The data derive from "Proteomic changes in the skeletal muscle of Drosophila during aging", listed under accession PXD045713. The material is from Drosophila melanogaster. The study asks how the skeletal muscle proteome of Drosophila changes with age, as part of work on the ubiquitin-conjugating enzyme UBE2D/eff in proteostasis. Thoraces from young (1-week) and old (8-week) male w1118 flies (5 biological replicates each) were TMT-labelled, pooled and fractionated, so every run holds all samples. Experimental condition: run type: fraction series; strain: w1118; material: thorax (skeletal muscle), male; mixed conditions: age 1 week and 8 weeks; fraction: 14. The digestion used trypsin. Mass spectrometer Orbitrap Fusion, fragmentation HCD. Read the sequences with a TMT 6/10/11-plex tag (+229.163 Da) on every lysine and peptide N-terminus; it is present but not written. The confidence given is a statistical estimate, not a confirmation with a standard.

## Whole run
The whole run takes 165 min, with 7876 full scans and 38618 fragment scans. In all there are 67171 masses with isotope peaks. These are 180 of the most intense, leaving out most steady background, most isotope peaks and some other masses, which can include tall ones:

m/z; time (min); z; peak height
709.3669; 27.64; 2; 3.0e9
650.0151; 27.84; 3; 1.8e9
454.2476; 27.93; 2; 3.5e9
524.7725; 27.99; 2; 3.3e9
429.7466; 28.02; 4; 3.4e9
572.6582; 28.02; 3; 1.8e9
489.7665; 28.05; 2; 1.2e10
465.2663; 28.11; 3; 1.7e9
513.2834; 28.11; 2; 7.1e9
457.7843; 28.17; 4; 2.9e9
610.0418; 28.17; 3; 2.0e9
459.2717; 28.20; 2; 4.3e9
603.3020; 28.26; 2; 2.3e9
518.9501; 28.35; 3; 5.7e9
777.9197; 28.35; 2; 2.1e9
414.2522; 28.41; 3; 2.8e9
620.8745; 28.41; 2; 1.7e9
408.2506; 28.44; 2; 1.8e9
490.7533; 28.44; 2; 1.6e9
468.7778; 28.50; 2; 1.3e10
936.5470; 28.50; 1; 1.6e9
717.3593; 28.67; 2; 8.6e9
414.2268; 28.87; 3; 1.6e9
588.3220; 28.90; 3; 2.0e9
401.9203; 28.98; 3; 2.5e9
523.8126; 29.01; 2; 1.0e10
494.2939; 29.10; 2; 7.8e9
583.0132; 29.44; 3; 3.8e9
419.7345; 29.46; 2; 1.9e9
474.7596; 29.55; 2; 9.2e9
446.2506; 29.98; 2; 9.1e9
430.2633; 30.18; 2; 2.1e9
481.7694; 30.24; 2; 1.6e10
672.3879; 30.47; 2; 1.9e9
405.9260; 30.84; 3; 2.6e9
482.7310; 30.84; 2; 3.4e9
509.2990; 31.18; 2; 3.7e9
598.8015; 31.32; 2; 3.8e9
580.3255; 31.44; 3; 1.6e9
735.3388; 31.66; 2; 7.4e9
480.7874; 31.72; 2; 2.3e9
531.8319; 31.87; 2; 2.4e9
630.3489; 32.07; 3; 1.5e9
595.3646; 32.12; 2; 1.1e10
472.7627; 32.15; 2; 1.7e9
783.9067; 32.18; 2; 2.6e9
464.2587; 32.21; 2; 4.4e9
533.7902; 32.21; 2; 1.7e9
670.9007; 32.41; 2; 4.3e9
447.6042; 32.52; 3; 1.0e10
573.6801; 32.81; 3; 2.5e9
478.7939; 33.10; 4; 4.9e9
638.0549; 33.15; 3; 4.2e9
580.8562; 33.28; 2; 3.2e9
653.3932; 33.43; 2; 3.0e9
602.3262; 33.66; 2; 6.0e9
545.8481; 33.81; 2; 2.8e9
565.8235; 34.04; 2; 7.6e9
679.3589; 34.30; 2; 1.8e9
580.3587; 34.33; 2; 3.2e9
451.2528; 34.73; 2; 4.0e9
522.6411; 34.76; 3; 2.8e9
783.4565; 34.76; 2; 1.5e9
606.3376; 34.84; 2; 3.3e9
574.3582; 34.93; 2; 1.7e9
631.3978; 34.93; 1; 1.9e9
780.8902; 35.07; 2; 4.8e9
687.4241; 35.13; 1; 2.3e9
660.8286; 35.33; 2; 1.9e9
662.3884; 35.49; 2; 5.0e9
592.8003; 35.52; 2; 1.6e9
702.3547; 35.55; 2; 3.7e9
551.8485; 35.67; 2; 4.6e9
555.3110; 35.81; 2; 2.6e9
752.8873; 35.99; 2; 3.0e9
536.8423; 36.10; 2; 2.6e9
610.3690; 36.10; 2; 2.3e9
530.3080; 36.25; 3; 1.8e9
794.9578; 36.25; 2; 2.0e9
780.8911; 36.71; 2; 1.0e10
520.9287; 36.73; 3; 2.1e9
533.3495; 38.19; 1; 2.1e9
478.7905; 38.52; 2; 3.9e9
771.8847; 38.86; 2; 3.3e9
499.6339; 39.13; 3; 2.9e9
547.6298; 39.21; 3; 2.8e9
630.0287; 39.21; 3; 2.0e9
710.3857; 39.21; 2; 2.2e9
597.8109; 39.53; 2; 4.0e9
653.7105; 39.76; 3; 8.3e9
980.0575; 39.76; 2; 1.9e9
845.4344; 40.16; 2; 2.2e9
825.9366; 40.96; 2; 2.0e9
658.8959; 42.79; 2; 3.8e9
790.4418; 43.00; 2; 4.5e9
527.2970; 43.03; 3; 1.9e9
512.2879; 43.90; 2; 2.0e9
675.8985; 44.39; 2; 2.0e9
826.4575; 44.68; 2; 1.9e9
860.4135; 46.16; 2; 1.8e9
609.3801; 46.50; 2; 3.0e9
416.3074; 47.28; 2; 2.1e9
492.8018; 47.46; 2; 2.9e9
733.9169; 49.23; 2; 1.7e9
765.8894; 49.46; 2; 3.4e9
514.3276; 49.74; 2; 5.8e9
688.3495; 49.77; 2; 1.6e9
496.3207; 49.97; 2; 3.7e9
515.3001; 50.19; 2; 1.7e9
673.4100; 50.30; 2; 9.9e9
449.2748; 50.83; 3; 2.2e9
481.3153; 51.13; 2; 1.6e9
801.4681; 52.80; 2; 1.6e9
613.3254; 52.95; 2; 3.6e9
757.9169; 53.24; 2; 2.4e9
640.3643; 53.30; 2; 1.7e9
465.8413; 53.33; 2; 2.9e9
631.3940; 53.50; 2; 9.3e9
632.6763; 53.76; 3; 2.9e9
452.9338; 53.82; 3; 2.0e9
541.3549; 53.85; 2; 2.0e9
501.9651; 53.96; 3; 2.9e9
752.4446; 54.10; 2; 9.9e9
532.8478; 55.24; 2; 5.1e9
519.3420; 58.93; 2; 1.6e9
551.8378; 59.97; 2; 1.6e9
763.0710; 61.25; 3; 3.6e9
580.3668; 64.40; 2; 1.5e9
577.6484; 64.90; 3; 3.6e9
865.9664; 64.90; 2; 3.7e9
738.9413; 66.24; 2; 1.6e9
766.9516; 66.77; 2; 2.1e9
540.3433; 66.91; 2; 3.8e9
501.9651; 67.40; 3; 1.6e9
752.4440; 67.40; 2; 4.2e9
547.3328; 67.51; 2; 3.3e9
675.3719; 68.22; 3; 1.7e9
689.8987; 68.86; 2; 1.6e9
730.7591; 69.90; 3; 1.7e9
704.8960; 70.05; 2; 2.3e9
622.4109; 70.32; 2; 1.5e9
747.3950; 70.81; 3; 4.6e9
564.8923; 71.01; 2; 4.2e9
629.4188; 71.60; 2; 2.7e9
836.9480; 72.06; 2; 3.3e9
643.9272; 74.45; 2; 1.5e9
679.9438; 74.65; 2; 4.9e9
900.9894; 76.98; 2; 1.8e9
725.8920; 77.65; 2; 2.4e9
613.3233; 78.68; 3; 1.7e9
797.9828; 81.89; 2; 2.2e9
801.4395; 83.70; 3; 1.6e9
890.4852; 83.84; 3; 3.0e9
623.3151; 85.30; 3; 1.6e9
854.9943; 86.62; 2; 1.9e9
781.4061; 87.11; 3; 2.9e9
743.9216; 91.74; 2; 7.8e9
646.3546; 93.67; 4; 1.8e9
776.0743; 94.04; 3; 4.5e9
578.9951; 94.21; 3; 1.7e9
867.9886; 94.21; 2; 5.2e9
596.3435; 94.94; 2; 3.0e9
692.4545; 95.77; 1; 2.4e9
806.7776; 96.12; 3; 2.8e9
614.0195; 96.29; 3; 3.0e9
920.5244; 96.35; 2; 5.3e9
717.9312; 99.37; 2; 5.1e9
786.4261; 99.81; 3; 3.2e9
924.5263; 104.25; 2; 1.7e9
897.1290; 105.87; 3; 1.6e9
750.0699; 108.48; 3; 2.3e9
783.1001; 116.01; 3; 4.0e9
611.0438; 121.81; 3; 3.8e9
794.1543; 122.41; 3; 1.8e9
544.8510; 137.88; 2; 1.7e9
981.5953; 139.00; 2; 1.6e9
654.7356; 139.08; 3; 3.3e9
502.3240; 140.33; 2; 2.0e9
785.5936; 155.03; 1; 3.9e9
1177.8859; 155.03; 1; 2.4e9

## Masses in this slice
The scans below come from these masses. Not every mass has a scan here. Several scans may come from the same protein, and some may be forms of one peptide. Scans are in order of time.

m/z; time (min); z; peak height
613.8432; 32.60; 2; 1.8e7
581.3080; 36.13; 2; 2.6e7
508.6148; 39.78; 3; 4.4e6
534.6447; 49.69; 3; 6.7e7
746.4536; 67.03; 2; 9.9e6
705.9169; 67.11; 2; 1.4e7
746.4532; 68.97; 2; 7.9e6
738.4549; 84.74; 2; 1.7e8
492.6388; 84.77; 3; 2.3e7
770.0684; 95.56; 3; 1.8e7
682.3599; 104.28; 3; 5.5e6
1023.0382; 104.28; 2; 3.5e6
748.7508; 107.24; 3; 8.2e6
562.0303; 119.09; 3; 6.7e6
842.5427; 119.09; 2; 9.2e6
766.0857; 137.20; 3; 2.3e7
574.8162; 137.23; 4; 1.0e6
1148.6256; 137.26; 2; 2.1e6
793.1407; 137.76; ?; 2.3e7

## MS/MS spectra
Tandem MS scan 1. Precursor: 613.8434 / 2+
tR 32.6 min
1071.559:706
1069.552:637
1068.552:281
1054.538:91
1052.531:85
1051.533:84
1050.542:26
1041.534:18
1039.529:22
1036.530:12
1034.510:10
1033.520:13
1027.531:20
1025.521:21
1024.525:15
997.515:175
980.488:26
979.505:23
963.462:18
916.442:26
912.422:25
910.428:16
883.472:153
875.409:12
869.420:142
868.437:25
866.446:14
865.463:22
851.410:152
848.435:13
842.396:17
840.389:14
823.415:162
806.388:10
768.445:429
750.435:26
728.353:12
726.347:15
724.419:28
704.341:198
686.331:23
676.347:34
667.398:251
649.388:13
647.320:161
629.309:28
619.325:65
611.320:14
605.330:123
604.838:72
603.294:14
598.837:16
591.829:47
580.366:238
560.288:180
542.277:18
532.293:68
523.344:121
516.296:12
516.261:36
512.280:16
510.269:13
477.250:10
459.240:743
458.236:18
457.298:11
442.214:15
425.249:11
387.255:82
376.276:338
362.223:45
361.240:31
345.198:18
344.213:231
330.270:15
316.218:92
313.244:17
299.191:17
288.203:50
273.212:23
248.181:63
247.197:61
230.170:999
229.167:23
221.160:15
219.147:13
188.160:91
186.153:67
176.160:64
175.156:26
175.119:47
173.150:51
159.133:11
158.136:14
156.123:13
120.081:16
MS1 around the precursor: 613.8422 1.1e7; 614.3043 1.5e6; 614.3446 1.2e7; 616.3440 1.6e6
Proposed peptides:
1. NDTSGFK, probability 99%
Fragment assignments: 120.081 = imm F, 230.170 = whole tag, 316.218 = a1, 344.213 = b1, 376.276 = y1, 442.214 = b2-NH3, 459.240 = b2, 523.344 = y2, 532.293 = a3, 542.277 = b3-H2O, 560.288 = b3, 580.366 = y3, 604.838 = precursor-H2O^2, 605.330 = precursor-NH3^2, 619.325 = a4, 629.309 = b4-H2O, 647.320 = b4, 649.388 = y4-H2O, 667.398 = y4, 676.347 = a5, 686.331 = b5-H2O, 704.341 = b5, 750.435 = y5-H2O, 768.445 = y5, 823.415 = a6, 851.410 = b6, 865.463 = y6-H2O, 866.446 = y6-NH3, 883.472 = y6

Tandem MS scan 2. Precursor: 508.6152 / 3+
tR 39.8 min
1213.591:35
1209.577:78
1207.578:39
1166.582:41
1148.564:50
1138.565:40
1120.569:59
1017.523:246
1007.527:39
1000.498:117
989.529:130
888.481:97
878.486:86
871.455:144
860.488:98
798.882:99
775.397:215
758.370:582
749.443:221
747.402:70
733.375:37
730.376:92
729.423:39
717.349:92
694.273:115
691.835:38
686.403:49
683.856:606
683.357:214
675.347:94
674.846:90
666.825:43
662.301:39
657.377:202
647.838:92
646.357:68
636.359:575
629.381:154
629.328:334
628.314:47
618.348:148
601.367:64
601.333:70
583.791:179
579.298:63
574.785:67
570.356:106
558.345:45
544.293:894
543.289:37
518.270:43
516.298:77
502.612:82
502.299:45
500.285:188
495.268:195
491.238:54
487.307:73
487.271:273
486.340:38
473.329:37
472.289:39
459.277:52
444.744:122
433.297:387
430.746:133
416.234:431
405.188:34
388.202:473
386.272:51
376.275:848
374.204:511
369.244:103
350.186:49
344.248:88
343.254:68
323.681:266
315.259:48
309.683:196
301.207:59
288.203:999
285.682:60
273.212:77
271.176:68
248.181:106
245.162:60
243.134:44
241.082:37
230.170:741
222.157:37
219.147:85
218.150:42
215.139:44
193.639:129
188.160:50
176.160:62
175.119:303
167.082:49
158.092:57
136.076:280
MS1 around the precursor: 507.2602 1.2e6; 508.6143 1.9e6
Proposed peptides:
1. RMEELEMK, probability 99%
Fragment assignments: 193.639 = b1^2, 230.170 = whole tag, 323.681 = b3^2, 376.275 = y1, 386.272 = b1, 388.202 = b4^2, 444.744 = b5^2, 500.285 = b2-NH3, 502.612 = precursor-H2O^3, 574.785 = b7^2, 618.348 = y3-H2O, 629.328 = b3-NH3, 636.359 = y3, 646.357 = b3, 747.402 = a4, 749.443 = y4, 758.370 = b4-NH3, 775.397 = b4, 860.488 = a5, 871.455 = b5-NH3, 878.486 = y5, 888.481 = b5, 989.529 = a6, 1000.498 = b6-NH3, 1007.527 = y6, 1017.523 = b6, 1120.569 = a7, 1138.565 = y7, 1148.564 = b7

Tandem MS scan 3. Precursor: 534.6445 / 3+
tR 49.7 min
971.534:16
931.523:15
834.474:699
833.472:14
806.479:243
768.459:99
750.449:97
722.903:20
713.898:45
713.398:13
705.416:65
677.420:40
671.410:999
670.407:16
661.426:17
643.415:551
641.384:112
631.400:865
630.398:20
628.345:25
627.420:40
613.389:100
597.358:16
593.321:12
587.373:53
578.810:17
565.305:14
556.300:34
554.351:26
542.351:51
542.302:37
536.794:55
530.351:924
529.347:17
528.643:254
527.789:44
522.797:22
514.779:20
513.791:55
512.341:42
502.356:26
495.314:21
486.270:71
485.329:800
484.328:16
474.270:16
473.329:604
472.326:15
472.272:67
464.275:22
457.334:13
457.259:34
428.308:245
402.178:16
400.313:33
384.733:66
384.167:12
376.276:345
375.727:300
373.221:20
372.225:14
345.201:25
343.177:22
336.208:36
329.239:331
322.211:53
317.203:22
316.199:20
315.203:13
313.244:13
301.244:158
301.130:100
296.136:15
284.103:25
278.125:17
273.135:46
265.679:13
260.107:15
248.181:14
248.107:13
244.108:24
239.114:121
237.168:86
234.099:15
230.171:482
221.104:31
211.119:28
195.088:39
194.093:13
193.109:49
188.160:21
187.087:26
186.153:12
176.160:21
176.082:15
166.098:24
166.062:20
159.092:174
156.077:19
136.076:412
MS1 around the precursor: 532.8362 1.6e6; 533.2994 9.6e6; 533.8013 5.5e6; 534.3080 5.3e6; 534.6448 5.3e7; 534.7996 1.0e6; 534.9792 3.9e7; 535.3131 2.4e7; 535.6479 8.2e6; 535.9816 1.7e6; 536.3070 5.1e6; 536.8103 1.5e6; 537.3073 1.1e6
Proposed peptides:
1. VVGWYHTGPK, probability 99%
Fragment assignments: 136.076 = imm Y, 159.092 = imm W, 211.119 = HT-CO internal, 221.104 = HT-H2O internal, 230.171 = whole tag, 237.168 = y2^2, 239.114 = HT internal, 244.108 = GW internal, 265.679 = y3^2, 273.135 = YH-CO internal, 278.125 = HTG-H2O internal, 296.136 = HTG internal, 301.130 = YH internal, 301.244 = a1, 316.199 = y4^2, 329.239 = b1, 343.177 = VGW internal, 375.727 = y5-H2O^2, 376.276 = y1, 384.167 = YHT-H2O internal, 384.733 = y5^2, 400.313 = a2, 402.178 = YHT internal, 428.308 = b2, 457.259 = y6-H2O^2, 457.334 = a3, 473.329 = y2, 485.329 = b3, 486.270 = b6^2, 512.341 = y3-H2O, 527.789 = b7-H2O^2, 528.643 = precursor-H2O^3, 530.351 = y3, 536.794 = b7^2, 556.300 = b8-H2O^2, 565.305 = b8^2, 578.810 = y8-H2O^2, 613.389 = y4-H2O, 628.345 = y9-H2O^2, 631.400 = y4, 643.415 = a4, 671.410 = b4, 750.449 = y5-H2O, 768.459 = y5, 806.479 = a5, 834.474 = b5, 931.523 = y6, 971.534 = b6

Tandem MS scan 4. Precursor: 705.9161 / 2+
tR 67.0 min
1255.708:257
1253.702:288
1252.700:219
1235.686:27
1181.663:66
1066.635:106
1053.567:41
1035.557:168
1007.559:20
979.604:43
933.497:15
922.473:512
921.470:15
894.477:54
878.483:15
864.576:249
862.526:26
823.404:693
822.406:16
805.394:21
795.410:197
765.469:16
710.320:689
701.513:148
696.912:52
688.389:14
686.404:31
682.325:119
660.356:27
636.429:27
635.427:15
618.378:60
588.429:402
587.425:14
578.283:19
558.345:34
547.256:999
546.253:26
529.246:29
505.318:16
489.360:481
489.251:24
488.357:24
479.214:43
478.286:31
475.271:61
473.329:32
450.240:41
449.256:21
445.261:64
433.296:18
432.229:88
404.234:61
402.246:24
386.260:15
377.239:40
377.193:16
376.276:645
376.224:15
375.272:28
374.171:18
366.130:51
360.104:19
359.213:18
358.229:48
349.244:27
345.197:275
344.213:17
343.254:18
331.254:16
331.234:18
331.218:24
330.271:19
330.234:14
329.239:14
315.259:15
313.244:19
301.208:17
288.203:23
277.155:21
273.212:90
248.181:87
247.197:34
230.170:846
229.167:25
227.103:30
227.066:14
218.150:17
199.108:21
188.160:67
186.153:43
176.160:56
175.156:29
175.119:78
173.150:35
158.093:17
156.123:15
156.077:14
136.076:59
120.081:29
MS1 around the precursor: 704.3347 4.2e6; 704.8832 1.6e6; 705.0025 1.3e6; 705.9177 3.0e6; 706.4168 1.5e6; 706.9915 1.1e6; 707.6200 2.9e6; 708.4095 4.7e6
Proposed peptides:
1. DSDYIVLK, probability 99%
Fragment assignments: 136.076 = imm Y, 230.170 = whole tag, 277.155 = YI internal, 345.197 = b1, 366.130 = SDY internal, 376.224 = YIV internal, 376.276 = y1, 404.234 = a2, 432.229 = b2, 479.214 = SDYI internal, 489.360 = y2, 529.246 = b3-H2O, 547.256 = b3, 588.429 = y3, 682.325 = a4, 696.912 = precursor-H2O^2, 701.513 = y4, 710.320 = b4, 795.410 = a5, 805.394 = b5-H2O, 823.404 = b5, 864.576 = y5, 894.477 = a6, 922.473 = b6, 979.604 = y6, 1007.559 = a7, 1035.557 = b7, 1066.635 = y7

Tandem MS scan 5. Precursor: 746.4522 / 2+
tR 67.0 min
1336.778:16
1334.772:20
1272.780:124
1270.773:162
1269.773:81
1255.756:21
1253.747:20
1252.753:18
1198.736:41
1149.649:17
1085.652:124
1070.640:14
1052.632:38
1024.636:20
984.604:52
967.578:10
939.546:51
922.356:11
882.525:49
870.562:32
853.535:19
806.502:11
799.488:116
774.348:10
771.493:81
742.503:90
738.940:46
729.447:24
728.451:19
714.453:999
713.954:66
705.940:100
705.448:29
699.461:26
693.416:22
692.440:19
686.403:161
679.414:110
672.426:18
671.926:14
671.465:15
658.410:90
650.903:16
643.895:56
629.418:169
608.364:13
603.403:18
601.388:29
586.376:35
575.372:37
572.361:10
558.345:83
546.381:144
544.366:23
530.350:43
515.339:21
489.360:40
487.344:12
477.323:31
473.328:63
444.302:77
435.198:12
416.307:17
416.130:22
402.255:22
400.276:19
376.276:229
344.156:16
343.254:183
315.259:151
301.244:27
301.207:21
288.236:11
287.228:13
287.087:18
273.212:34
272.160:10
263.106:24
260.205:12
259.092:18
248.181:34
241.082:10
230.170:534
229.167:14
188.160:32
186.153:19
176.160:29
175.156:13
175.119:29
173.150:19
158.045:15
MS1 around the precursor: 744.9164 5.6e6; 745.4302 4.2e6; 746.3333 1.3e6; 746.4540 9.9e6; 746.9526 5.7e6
Proposed peptides:
1. ITNQLM(+15.99)GLK, probability 99%
Fragment assignments: 230.170 = whole tag, 315.259 = a1, 343.254 = b1, 344.156 = TNQ internal, 376.276 = y1, 416.307 = a2, 444.302 = b2, 489.360 = y2, 530.350 = a3, 546.381 = y3, 558.345 = b3, 629.418 = y4-CH4SO, 658.410 = a4, 686.403 = b4, 693.416 = y4, 714.453 = precursor-CH4SO^2, 742.503 = y5-CH4SO, 771.493 = a5, 799.488 = b5, 806.502 = y5, 870.562 = y6-CH4SO, 882.525 = b6-CH4SO, 939.546 = b7-CH4SO, 984.604 = y7-CH4SO, 1052.632 = b8-CH4SO, 1085.652 = y8-CH4SO, 1149.649 = y8

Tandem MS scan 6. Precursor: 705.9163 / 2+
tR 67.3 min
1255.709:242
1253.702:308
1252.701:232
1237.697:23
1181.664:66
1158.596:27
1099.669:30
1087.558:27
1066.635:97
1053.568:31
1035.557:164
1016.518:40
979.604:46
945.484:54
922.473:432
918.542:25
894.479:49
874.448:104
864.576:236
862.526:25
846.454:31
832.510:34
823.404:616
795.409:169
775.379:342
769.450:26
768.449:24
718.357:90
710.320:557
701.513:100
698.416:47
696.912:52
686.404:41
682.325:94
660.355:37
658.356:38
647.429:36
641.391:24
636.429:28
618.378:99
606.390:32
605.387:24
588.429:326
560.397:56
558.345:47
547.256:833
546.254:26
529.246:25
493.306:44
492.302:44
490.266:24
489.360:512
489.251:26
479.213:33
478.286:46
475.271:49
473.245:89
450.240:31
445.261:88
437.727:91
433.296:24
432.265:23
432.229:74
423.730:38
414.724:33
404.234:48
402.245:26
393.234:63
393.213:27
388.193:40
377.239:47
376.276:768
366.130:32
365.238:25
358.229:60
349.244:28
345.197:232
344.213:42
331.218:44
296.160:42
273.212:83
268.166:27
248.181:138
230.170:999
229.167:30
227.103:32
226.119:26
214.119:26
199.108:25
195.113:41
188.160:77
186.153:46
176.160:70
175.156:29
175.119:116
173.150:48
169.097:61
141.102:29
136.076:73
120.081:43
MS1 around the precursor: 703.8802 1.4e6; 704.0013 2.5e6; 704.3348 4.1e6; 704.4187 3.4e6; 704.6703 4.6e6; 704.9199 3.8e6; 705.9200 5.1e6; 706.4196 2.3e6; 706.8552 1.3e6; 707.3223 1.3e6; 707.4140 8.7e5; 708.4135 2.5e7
Same precursor as scan 4 and at about the same time. Recurring here: scan 4's b7, y1, y2, y3, y4, y5, y6 and y7.
Proposed peptides:
1. DSDYIVLK, probability 99%
Fragment assignments: 136.076 = imm Y, 230.170 = whole tag, 345.197 = b1, 366.130 = SDY internal, 376.276 = y1, 404.234 = a2, 432.229 = b2, 479.213 = SDYI internal, 489.360 = y2, 529.246 = b3-H2O, 547.256 = b3, 588.429 = y3, 682.325 = a4, 696.912 = precursor-H2O^2, 701.513 = y4, 710.320 = b4, 795.409 = a5, 823.404 = b5, 864.576 = y5, 894.479 = a6, 922.473 = b6, 979.604 = y6, 1035.557 = b7, 1066.635 = y7

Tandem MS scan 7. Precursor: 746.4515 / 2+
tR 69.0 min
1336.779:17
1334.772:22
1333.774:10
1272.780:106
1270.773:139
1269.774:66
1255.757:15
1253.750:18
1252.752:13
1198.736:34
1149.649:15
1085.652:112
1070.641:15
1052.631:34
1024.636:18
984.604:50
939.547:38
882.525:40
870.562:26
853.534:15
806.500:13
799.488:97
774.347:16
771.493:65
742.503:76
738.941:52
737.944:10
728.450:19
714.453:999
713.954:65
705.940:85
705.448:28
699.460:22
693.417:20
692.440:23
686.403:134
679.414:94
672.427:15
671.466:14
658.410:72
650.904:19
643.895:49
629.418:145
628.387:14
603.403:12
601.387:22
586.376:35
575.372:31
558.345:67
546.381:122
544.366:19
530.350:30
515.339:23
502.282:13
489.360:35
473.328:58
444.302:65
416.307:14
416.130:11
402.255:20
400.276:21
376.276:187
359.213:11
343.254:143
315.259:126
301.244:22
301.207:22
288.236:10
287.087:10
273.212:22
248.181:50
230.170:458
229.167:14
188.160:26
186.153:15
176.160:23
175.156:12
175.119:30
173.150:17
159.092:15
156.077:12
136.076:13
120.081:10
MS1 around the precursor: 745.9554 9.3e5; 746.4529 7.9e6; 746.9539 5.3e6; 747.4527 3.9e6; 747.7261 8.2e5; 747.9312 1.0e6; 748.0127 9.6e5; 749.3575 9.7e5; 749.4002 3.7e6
The same precursor as scan 5, but 2 min later. Shared peaks include that scan's b4, b5, y1, y2, y3, y4, y5 and y8.
Proposed peptides:
1. ITNQLM(+15.99)GLK, probability 99%
Fragment assignments: 230.170 = whole tag, 315.259 = a1, 343.254 = b1, 376.276 = y1, 416.307 = a2, 444.302 = b2, 489.360 = y2, 530.350 = a3, 546.381 = y3, 558.345 = b3, 629.418 = y4-CH4SO, 658.410 = a4, 686.403 = b4, 693.417 = y4, 714.453 = precursor-CH4SO^2, 737.944 = precursor-NH3^2, 742.503 = y5-CH4SO, 771.493 = a5, 799.488 = b5, 806.500 = y5, 870.562 = y6-CH4SO, 882.525 = b6-CH4SO, 939.547 = b7-CH4SO, 984.604 = y7-CH4SO, 1052.631 = b8-CH4SO, 1085.652 = y8-CH4SO, 1149.649 = y8

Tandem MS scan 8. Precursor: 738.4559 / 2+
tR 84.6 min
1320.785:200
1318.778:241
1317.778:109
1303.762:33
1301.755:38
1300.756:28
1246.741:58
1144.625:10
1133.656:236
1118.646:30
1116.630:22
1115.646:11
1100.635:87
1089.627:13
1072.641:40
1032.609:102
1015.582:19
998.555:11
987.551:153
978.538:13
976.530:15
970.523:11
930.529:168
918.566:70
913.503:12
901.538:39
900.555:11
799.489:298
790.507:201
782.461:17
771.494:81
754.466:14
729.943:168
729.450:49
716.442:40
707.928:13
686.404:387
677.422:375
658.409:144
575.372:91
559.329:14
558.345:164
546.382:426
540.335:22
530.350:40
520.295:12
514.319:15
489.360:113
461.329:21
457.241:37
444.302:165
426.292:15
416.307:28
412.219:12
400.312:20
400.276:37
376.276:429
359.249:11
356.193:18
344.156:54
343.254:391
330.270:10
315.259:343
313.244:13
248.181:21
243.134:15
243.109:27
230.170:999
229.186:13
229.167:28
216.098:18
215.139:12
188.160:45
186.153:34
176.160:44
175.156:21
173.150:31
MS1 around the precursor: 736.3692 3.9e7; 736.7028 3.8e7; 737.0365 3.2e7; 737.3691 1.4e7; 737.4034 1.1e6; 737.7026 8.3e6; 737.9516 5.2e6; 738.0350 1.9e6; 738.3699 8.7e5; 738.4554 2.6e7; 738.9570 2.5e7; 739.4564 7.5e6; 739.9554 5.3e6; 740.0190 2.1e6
Compared with scan 7, the neutral mass is about 15.99 Da lighter. Recurring here: that scan's b1, b2, b3, b4, b5, y1, y2 and y3. Moved by the same mass: scan 7's y4 to 677.422, y5 to 790.507, y8 to 1133.656.
Proposed peptides:
1. ITNQLMGLK, probability 99%
Fragment assignments: 216.098 = TN internal, 230.170 = whole tag, 243.109 = NQ internal, 315.259 = a1, 343.254 = b1, 344.156 = TNQ internal, 356.193 = NQL internal, 359.249 = y1-NH3, 376.276 = y1, 416.307 = a2, 426.292 = b2-H2O, 444.302 = b2, 457.241 = TNQL internal, 489.360 = y2, 530.350 = a3, 540.335 = b3-H2O, 546.382 = y3, 558.345 = b3, 658.409 = a4, 677.422 = y4, 686.404 = b4, 729.450 = precursor-H2O^2, 729.943 = precursor-NH3^2, 771.494 = a5, 782.461 = b5-NH3, 790.507 = y5, 799.489 = b5, 901.538 = y6-NH3, 913.503 = b6-NH3, 918.566 = y6, 930.529 = b6, 970.523 = b7-NH3, 987.551 = b7, 1015.582 = y7-NH3, 1032.609 = y7, 1072.641 = a8, 1100.635 = b8, 1115.646 = y8-H2O, 1116.630 = y8-NH3, 1133.656 = y8

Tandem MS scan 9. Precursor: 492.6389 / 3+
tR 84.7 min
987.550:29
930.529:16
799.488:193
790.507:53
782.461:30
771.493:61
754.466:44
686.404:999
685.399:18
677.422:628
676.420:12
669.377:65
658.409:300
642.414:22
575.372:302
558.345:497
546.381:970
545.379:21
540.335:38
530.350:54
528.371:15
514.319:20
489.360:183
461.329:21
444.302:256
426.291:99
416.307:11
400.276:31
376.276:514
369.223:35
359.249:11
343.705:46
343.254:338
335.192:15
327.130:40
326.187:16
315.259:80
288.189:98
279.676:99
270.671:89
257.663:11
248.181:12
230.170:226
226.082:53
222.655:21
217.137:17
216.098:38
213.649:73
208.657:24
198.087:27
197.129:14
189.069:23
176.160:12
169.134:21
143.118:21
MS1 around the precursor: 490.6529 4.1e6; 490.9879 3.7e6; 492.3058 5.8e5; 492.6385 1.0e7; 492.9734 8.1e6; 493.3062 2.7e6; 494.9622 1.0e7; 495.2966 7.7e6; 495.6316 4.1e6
Same neutral mass as scan 8, in a different charge state and at about the same time. The peaks in common include that scan's b5, b6, b7, y1, y2, y3, y4 and y5.
Proposed peptides:
1. ITNQLMGLK, probability 99%
Fragment assignments: 189.069 = MG internal, 198.087 = TN-H2O internal, 216.098 = TN internal, 230.170 = whole tag, 315.259 = a1, 343.254 = b1, 359.249 = y1-NH3, 376.276 = y1, 416.307 = a2, 426.291 = b2-H2O, 444.302 = b2, 489.360 = y2, 528.371 = y3-H2O, 530.350 = a3, 540.335 = b3-H2O, 546.381 = y3, 558.345 = b3, 658.409 = a4, 669.377 = b4-NH3, 677.422 = y4, 686.404 = b4, 771.493 = a5, 782.461 = b5-NH3, 790.507 = y5, 799.488 = b5, 930.529 = b6, 987.550 = b7

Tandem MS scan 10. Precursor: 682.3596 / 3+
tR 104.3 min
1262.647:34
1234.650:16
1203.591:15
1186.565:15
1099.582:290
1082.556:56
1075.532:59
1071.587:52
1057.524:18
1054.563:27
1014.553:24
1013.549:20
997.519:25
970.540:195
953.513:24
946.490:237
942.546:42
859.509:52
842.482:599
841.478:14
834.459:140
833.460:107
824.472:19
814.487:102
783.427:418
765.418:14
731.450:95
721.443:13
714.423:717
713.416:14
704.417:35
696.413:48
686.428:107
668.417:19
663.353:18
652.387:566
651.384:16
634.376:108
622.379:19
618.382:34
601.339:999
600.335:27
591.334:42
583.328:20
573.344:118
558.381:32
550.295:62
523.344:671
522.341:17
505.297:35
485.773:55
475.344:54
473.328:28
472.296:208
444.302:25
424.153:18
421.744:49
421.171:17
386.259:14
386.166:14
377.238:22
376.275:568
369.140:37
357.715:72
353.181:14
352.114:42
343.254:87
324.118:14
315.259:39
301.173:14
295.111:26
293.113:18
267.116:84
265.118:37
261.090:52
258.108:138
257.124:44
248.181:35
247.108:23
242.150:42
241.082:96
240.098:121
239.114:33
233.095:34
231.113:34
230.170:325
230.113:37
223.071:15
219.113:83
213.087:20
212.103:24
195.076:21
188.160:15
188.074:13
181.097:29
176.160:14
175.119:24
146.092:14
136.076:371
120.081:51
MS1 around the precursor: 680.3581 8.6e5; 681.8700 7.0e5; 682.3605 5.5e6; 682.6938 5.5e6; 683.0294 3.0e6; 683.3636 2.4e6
Proposed peptides:
1. LEELQQEYMEFK, probability 99%
Fragment assignments: 120.081 = imm F, 136.076 = imm Y, 230.113 = QE-CO internal, 230.170 = whole tag, 233.095 = ME-CO internal, 240.098 = QE-H2O internal, 242.150 = LQ internal, 257.124 = QQ internal, 258.108 = QE internal, 261.090 = ME internal, 265.118 = EY-CO internal, 267.116 = YM-CO internal, 293.113 = EY internal, 295.111 = YM internal, 315.259 = a1, 343.254 = b1, 376.275 = y1, 386.166 = QQE internal, 421.171 = QEY internal, 424.153 = EYM internal, 444.302 = a2, 472.296 = b2, 523.344 = y2, 573.344 = a3, 583.328 = b3-H2O, 601.339 = b3, 634.376 = y3-H2O, 652.387 = y3, 686.428 = a4, 696.413 = b4-H2O, 714.423 = b4, 765.418 = y4-H2O, 783.427 = y4, 814.487 = a5, 824.472 = b5-H2O, 842.482 = b5, 942.546 = a6, 946.490 = y5, 953.513 = b6-NH3, 970.540 = b6, 1057.524 = y6-H2O, 1071.587 = a7, 1075.532 = y6, 1082.556 = b7-NH3, 1099.582 = b7, 1186.565 = y7-NH3, 1203.591 = y7, 1234.650 = a8, 1262.647 = b8

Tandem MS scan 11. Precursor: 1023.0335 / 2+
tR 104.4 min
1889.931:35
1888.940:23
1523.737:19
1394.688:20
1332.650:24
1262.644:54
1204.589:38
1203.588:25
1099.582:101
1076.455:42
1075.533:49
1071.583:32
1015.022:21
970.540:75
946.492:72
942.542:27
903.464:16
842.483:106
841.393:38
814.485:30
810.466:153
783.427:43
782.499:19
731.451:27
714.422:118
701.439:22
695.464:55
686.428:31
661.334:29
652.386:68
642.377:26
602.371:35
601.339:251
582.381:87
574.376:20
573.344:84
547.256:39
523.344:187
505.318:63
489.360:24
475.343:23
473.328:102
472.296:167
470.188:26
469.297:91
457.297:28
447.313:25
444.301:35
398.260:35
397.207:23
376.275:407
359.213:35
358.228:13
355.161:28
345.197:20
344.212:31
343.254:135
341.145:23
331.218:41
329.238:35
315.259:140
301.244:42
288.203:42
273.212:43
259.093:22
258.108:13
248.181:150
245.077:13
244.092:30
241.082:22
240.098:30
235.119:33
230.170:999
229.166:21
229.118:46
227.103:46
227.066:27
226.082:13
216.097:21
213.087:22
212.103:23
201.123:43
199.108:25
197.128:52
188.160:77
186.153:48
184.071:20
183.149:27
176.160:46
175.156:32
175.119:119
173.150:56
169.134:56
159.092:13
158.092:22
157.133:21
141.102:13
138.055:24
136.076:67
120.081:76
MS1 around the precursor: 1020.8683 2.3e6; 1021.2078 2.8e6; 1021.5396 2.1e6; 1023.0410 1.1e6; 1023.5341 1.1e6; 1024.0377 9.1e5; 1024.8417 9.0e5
Same neutral mass as scan 10, at another charge and at about the same time. Shared peaks include that scan's b8, y1, y2, y3, y4, y5, y6 and y7.
Proposed peptides:
1. LEELQQEYMEFK, probability 99%
Fragment assignments: 120.081 = imm F, 136.076 = imm Y, 230.170 = whole tag, 315.259 = a1, 343.254 = b1, 376.275 = y1, 444.301 = a2, 472.296 = b2, 523.344 = y2, 573.344 = a3, 601.339 = b3, 652.386 = y3, 686.428 = a4, 714.422 = b4, 783.427 = y4, 814.485 = a5, 842.483 = b5, 942.542 = a6, 946.492 = y5, 970.540 = b6, 1071.583 = a7, 1075.533 = y6, 1099.582 = b7, 1203.588 = y7, 1262.644 = b8

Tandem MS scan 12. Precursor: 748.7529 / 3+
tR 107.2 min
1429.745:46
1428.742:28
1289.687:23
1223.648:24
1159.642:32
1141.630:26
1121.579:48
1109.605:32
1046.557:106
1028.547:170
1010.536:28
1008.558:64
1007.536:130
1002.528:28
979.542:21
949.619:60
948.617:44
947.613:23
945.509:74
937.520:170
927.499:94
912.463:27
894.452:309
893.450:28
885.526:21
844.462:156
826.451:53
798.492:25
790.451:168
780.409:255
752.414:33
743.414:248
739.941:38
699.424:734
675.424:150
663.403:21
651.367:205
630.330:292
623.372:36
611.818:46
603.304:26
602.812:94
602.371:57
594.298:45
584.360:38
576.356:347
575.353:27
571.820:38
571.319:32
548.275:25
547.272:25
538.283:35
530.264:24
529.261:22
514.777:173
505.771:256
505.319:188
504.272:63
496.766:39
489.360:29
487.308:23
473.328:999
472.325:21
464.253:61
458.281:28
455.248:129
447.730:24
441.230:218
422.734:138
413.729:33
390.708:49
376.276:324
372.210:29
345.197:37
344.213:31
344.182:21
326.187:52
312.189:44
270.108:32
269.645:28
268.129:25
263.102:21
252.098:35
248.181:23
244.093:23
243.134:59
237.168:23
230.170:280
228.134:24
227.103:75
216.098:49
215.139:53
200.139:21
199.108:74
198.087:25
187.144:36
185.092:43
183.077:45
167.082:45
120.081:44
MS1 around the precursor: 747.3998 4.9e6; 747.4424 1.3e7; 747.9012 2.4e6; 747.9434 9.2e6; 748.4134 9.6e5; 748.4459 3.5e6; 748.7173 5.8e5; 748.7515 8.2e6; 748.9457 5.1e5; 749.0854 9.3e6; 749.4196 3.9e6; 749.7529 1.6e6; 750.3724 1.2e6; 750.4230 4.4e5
Proposed peptides:
1. DIGDLTTTLEASVPEPK, probability 99%
Fragment assignments: 230.170 = whole tag, 237.168 = y2^2, 344.182 = TLE internal, 345.197 = b1, 376.276 = y1, 458.281 = b2, 473.328 = y2, 487.308 = a3, 584.360 = y3-H2O, 602.371 = y3, 630.330 = b4, 699.424 = y4, 743.414 = b5, 798.492 = y5, 826.451 = b6-H2O, 844.462 = b6, 885.526 = y6, 927.499 = b7-H2O, 945.509 = b7, 1028.547 = b8-H2O, 1046.557 = b8, 1141.630 = b9-H2O, 1159.642 = b9, 1428.742 = b12-H2O, 1429.745 = b12-H2O isotope

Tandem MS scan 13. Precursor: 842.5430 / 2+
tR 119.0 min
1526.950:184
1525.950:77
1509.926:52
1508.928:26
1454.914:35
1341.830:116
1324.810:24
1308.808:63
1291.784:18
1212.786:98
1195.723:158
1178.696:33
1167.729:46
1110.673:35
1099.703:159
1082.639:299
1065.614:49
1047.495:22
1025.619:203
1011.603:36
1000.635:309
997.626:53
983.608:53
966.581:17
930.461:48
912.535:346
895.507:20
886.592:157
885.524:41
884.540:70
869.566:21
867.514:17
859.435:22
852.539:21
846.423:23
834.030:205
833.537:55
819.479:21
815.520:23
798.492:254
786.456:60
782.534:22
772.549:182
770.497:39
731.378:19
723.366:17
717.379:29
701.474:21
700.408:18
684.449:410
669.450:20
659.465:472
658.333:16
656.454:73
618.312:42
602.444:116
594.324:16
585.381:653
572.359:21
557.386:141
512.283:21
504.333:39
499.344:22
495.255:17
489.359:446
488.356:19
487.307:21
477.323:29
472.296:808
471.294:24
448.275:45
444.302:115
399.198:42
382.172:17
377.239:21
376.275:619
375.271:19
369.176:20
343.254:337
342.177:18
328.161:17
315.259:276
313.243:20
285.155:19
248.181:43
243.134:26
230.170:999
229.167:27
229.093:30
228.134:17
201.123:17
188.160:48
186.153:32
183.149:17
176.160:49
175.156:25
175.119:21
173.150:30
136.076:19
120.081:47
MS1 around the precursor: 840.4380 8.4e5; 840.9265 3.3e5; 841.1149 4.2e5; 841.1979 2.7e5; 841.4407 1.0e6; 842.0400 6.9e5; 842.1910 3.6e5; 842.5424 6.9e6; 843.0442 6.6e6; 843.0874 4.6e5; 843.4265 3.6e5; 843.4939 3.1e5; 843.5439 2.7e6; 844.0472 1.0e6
Proposed peptides:
1. IELVNNLGILK, probability 99%
Fragment assignments: 228.134 = NL internal, 229.093 = NN internal, 230.170 = whole tag, 243.134 = EL internal, 285.155 = NLG internal, 315.259 = a1, 328.161 = VNN internal, 342.177 = NNL internal, 343.254 = b1, 376.275 = y1, 399.198 = NNLG internal, 444.302 = a2, 472.296 = b2, 489.359 = y2, 557.386 = a3, 585.381 = b3, 602.444 = y3, 656.454 = a4, 659.465 = y4, 684.449 = b4, 770.497 = a5, 772.549 = y5, 798.492 = b5, 833.537 = precursor-H2O^2, 834.030 = precursor-NH3^2, 869.566 = y6-NH3, 884.540 = a6, 886.592 = y6, 895.507 = b6-NH3, 912.535 = b6, 983.608 = y7-NH3, 997.626 = a7, 1000.635 = y7, 1025.619 = b7, 1065.614 = b8-NH3, 1082.639 = b8, 1099.703 = y8, 1167.729 = a9, 1178.696 = b9-NH3, 1195.723 = b9, 1212.786 = y9, 1291.784 = b10-NH3, 1308.808 = b10, 1324.810 = y10-NH3, 1341.830 = y10

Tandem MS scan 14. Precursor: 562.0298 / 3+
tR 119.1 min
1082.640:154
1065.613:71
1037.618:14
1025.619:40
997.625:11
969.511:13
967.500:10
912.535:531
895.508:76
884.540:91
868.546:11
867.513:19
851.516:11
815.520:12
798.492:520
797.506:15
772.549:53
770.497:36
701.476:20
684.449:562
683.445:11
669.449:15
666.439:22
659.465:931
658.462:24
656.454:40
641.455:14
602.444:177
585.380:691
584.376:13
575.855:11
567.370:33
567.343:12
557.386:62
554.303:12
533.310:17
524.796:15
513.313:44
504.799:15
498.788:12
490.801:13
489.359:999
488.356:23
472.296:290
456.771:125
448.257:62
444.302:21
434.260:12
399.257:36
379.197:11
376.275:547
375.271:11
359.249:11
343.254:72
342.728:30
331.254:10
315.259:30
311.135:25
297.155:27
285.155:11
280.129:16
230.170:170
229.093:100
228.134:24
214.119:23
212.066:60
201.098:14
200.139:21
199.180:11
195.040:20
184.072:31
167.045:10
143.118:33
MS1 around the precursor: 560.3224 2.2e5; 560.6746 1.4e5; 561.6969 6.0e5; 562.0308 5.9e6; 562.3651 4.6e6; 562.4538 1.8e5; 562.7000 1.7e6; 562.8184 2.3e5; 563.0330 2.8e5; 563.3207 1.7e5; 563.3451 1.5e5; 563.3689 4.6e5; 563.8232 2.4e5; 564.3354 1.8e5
The same neutral mass as scan 13, in a different charge state and at about the same time. The peaks in common include that scan's b6, b7, b8, y1, y2, y3, y4 and y5.
Proposed peptides:
1. IELVNNLGILK, probability 99%
Fragment assignments: 200.139 = NL-CO internal, 201.098 = NN-CO internal, 214.119 = VN internal, 228.134 = NL internal, 229.093 = NN internal, 230.170 = whole tag, 285.155 = NLG internal, 315.259 = a1, 343.254 = b1, 359.249 = y1-NH3, 376.275 = y1, 444.302 = a2, 472.296 = b2, 489.359 = y2, 557.386 = a3, 567.370 = b3-H2O, 585.380 = b3, 602.444 = y3, 641.455 = y4-H2O, 656.454 = a4, 659.465 = y4, 666.439 = b4-H2O, 684.449 = b4, 770.497 = a5, 772.549 = y5, 798.492 = b5, 884.540 = a6, 895.508 = b6-NH3, 912.535 = b6, 997.625 = a7, 1025.619 = b7, 1065.613 = b8-NH3, 1082.640 = b8

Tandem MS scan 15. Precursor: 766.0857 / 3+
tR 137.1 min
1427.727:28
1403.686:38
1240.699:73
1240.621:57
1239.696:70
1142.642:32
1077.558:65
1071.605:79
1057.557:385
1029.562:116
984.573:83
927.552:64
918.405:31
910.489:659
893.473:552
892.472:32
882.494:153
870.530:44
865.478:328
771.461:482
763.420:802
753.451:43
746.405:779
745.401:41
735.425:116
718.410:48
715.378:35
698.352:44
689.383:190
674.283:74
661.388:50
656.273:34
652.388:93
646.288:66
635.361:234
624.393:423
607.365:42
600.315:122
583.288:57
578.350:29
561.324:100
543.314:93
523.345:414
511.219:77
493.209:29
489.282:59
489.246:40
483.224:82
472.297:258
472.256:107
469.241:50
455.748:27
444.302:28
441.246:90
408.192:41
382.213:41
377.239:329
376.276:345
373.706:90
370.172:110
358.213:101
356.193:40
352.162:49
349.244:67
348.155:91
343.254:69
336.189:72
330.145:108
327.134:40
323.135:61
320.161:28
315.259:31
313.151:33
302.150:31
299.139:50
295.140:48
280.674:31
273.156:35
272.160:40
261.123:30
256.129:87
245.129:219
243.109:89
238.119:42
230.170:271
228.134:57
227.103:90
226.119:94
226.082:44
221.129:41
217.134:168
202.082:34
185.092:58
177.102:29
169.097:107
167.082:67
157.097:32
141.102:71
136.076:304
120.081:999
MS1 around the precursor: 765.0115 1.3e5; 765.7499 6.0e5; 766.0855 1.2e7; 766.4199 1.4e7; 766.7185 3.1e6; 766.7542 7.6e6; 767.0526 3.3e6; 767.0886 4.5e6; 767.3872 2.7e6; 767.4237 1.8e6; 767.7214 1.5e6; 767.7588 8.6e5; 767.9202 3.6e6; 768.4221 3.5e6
Proposed peptides:
1. LEYQFFPASGGVFTFK, probability 99%
Fragment assignments: 120.081 = imm F, 136.076 = imm Y, 141.102 = PA-CO internal, 157.097 = GV internal, 169.097 = PA internal, 202.082 = SGG internal, 217.134 = FP-CO internal, 230.170 = whole tag, 238.119 = PAS-H2O internal, 245.129 = FP internal, 256.129 = PAS internal, 313.151 = PASG internal, 315.259 = a1, 343.254 = b1, 370.172 = PASGG internal, 376.276 = y1, 444.302 = a2, 469.241 = PASGGV internal, 472.297 = b2, 523.345 = y2, 607.365 = a3, 624.393 = y3, 635.361 = b3, 735.425 = a4, 753.451 = y4-H2O, 763.420 = b4, 771.461 = y4, 870.530 = y5, 882.494 = a5, 892.472 = b5-H2O, 910.489 = b5, 927.552 = y6, 984.573 = y7, 1029.562 = a6, 1057.557 = b6, 1071.605 = y8, 1142.642 = y9, 1239.696 = y10, 1240.699 = y10 isotope

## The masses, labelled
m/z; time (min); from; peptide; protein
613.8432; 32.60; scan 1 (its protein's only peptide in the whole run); NDTSGFK; LD35289p (Q9VTB0) (rests on one peptide)
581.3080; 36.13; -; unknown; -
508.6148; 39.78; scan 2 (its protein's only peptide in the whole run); RMEELEMK; GM09977p (Q9VSC5) (rests on one peptide)
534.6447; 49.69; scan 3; VVGWYHTGPK; Rpn8
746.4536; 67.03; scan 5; ITNQLM(+15.99)GLK; Rpn8
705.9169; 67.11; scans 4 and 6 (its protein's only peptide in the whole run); DSDYIVLK; Coa7 (rests on one peptide)
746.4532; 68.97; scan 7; ITNQLM(+15.99)GLK; Rpn8
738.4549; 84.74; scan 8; ITNQLMGLK; Rpn8
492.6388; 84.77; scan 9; ITNQLMGLK; Rpn8
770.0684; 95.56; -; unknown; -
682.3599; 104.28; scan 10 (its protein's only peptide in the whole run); LEELQQEYMEFK; Sarcolemmal membrane-associated protein (B5RJH6) (rests on one peptide)
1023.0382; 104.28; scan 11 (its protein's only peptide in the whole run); LEELQQEYMEFK; Sarcolemmal membrane-associated protein (B5RJH6) (rests on one peptide)
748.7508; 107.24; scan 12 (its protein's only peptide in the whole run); DIGDLTTTLEASVPEPK; nahoda (rests on one peptide)
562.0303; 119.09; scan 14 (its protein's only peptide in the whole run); IELVNNLGILK; Cals (rests on one peptide)
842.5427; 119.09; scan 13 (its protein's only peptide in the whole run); IELVNNLGILK; Cals (rests on one peptide)
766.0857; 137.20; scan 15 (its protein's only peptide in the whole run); LEYQFFPASGGVFTFK; LD46156p (Q8MR08) (rests on one peptide)
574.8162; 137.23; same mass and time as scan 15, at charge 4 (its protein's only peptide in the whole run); LEYQFFPASGGVFTFK; LD46156p (Q8MR08) (rests on one peptide)
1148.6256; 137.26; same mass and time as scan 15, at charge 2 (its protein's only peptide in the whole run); LEYQFFPASGGVFTFK; LD46156p (Q8MR08) (rests on one peptide)
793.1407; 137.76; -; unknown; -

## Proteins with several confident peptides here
- Scans 3, 5, 7, 8 and 9: 2 peptides of 26S proteasome non-ATPase regulatory subunit 7 (Rpn8, P26270). These scans cover residues 94-103 and 194-202 of its 338 residues.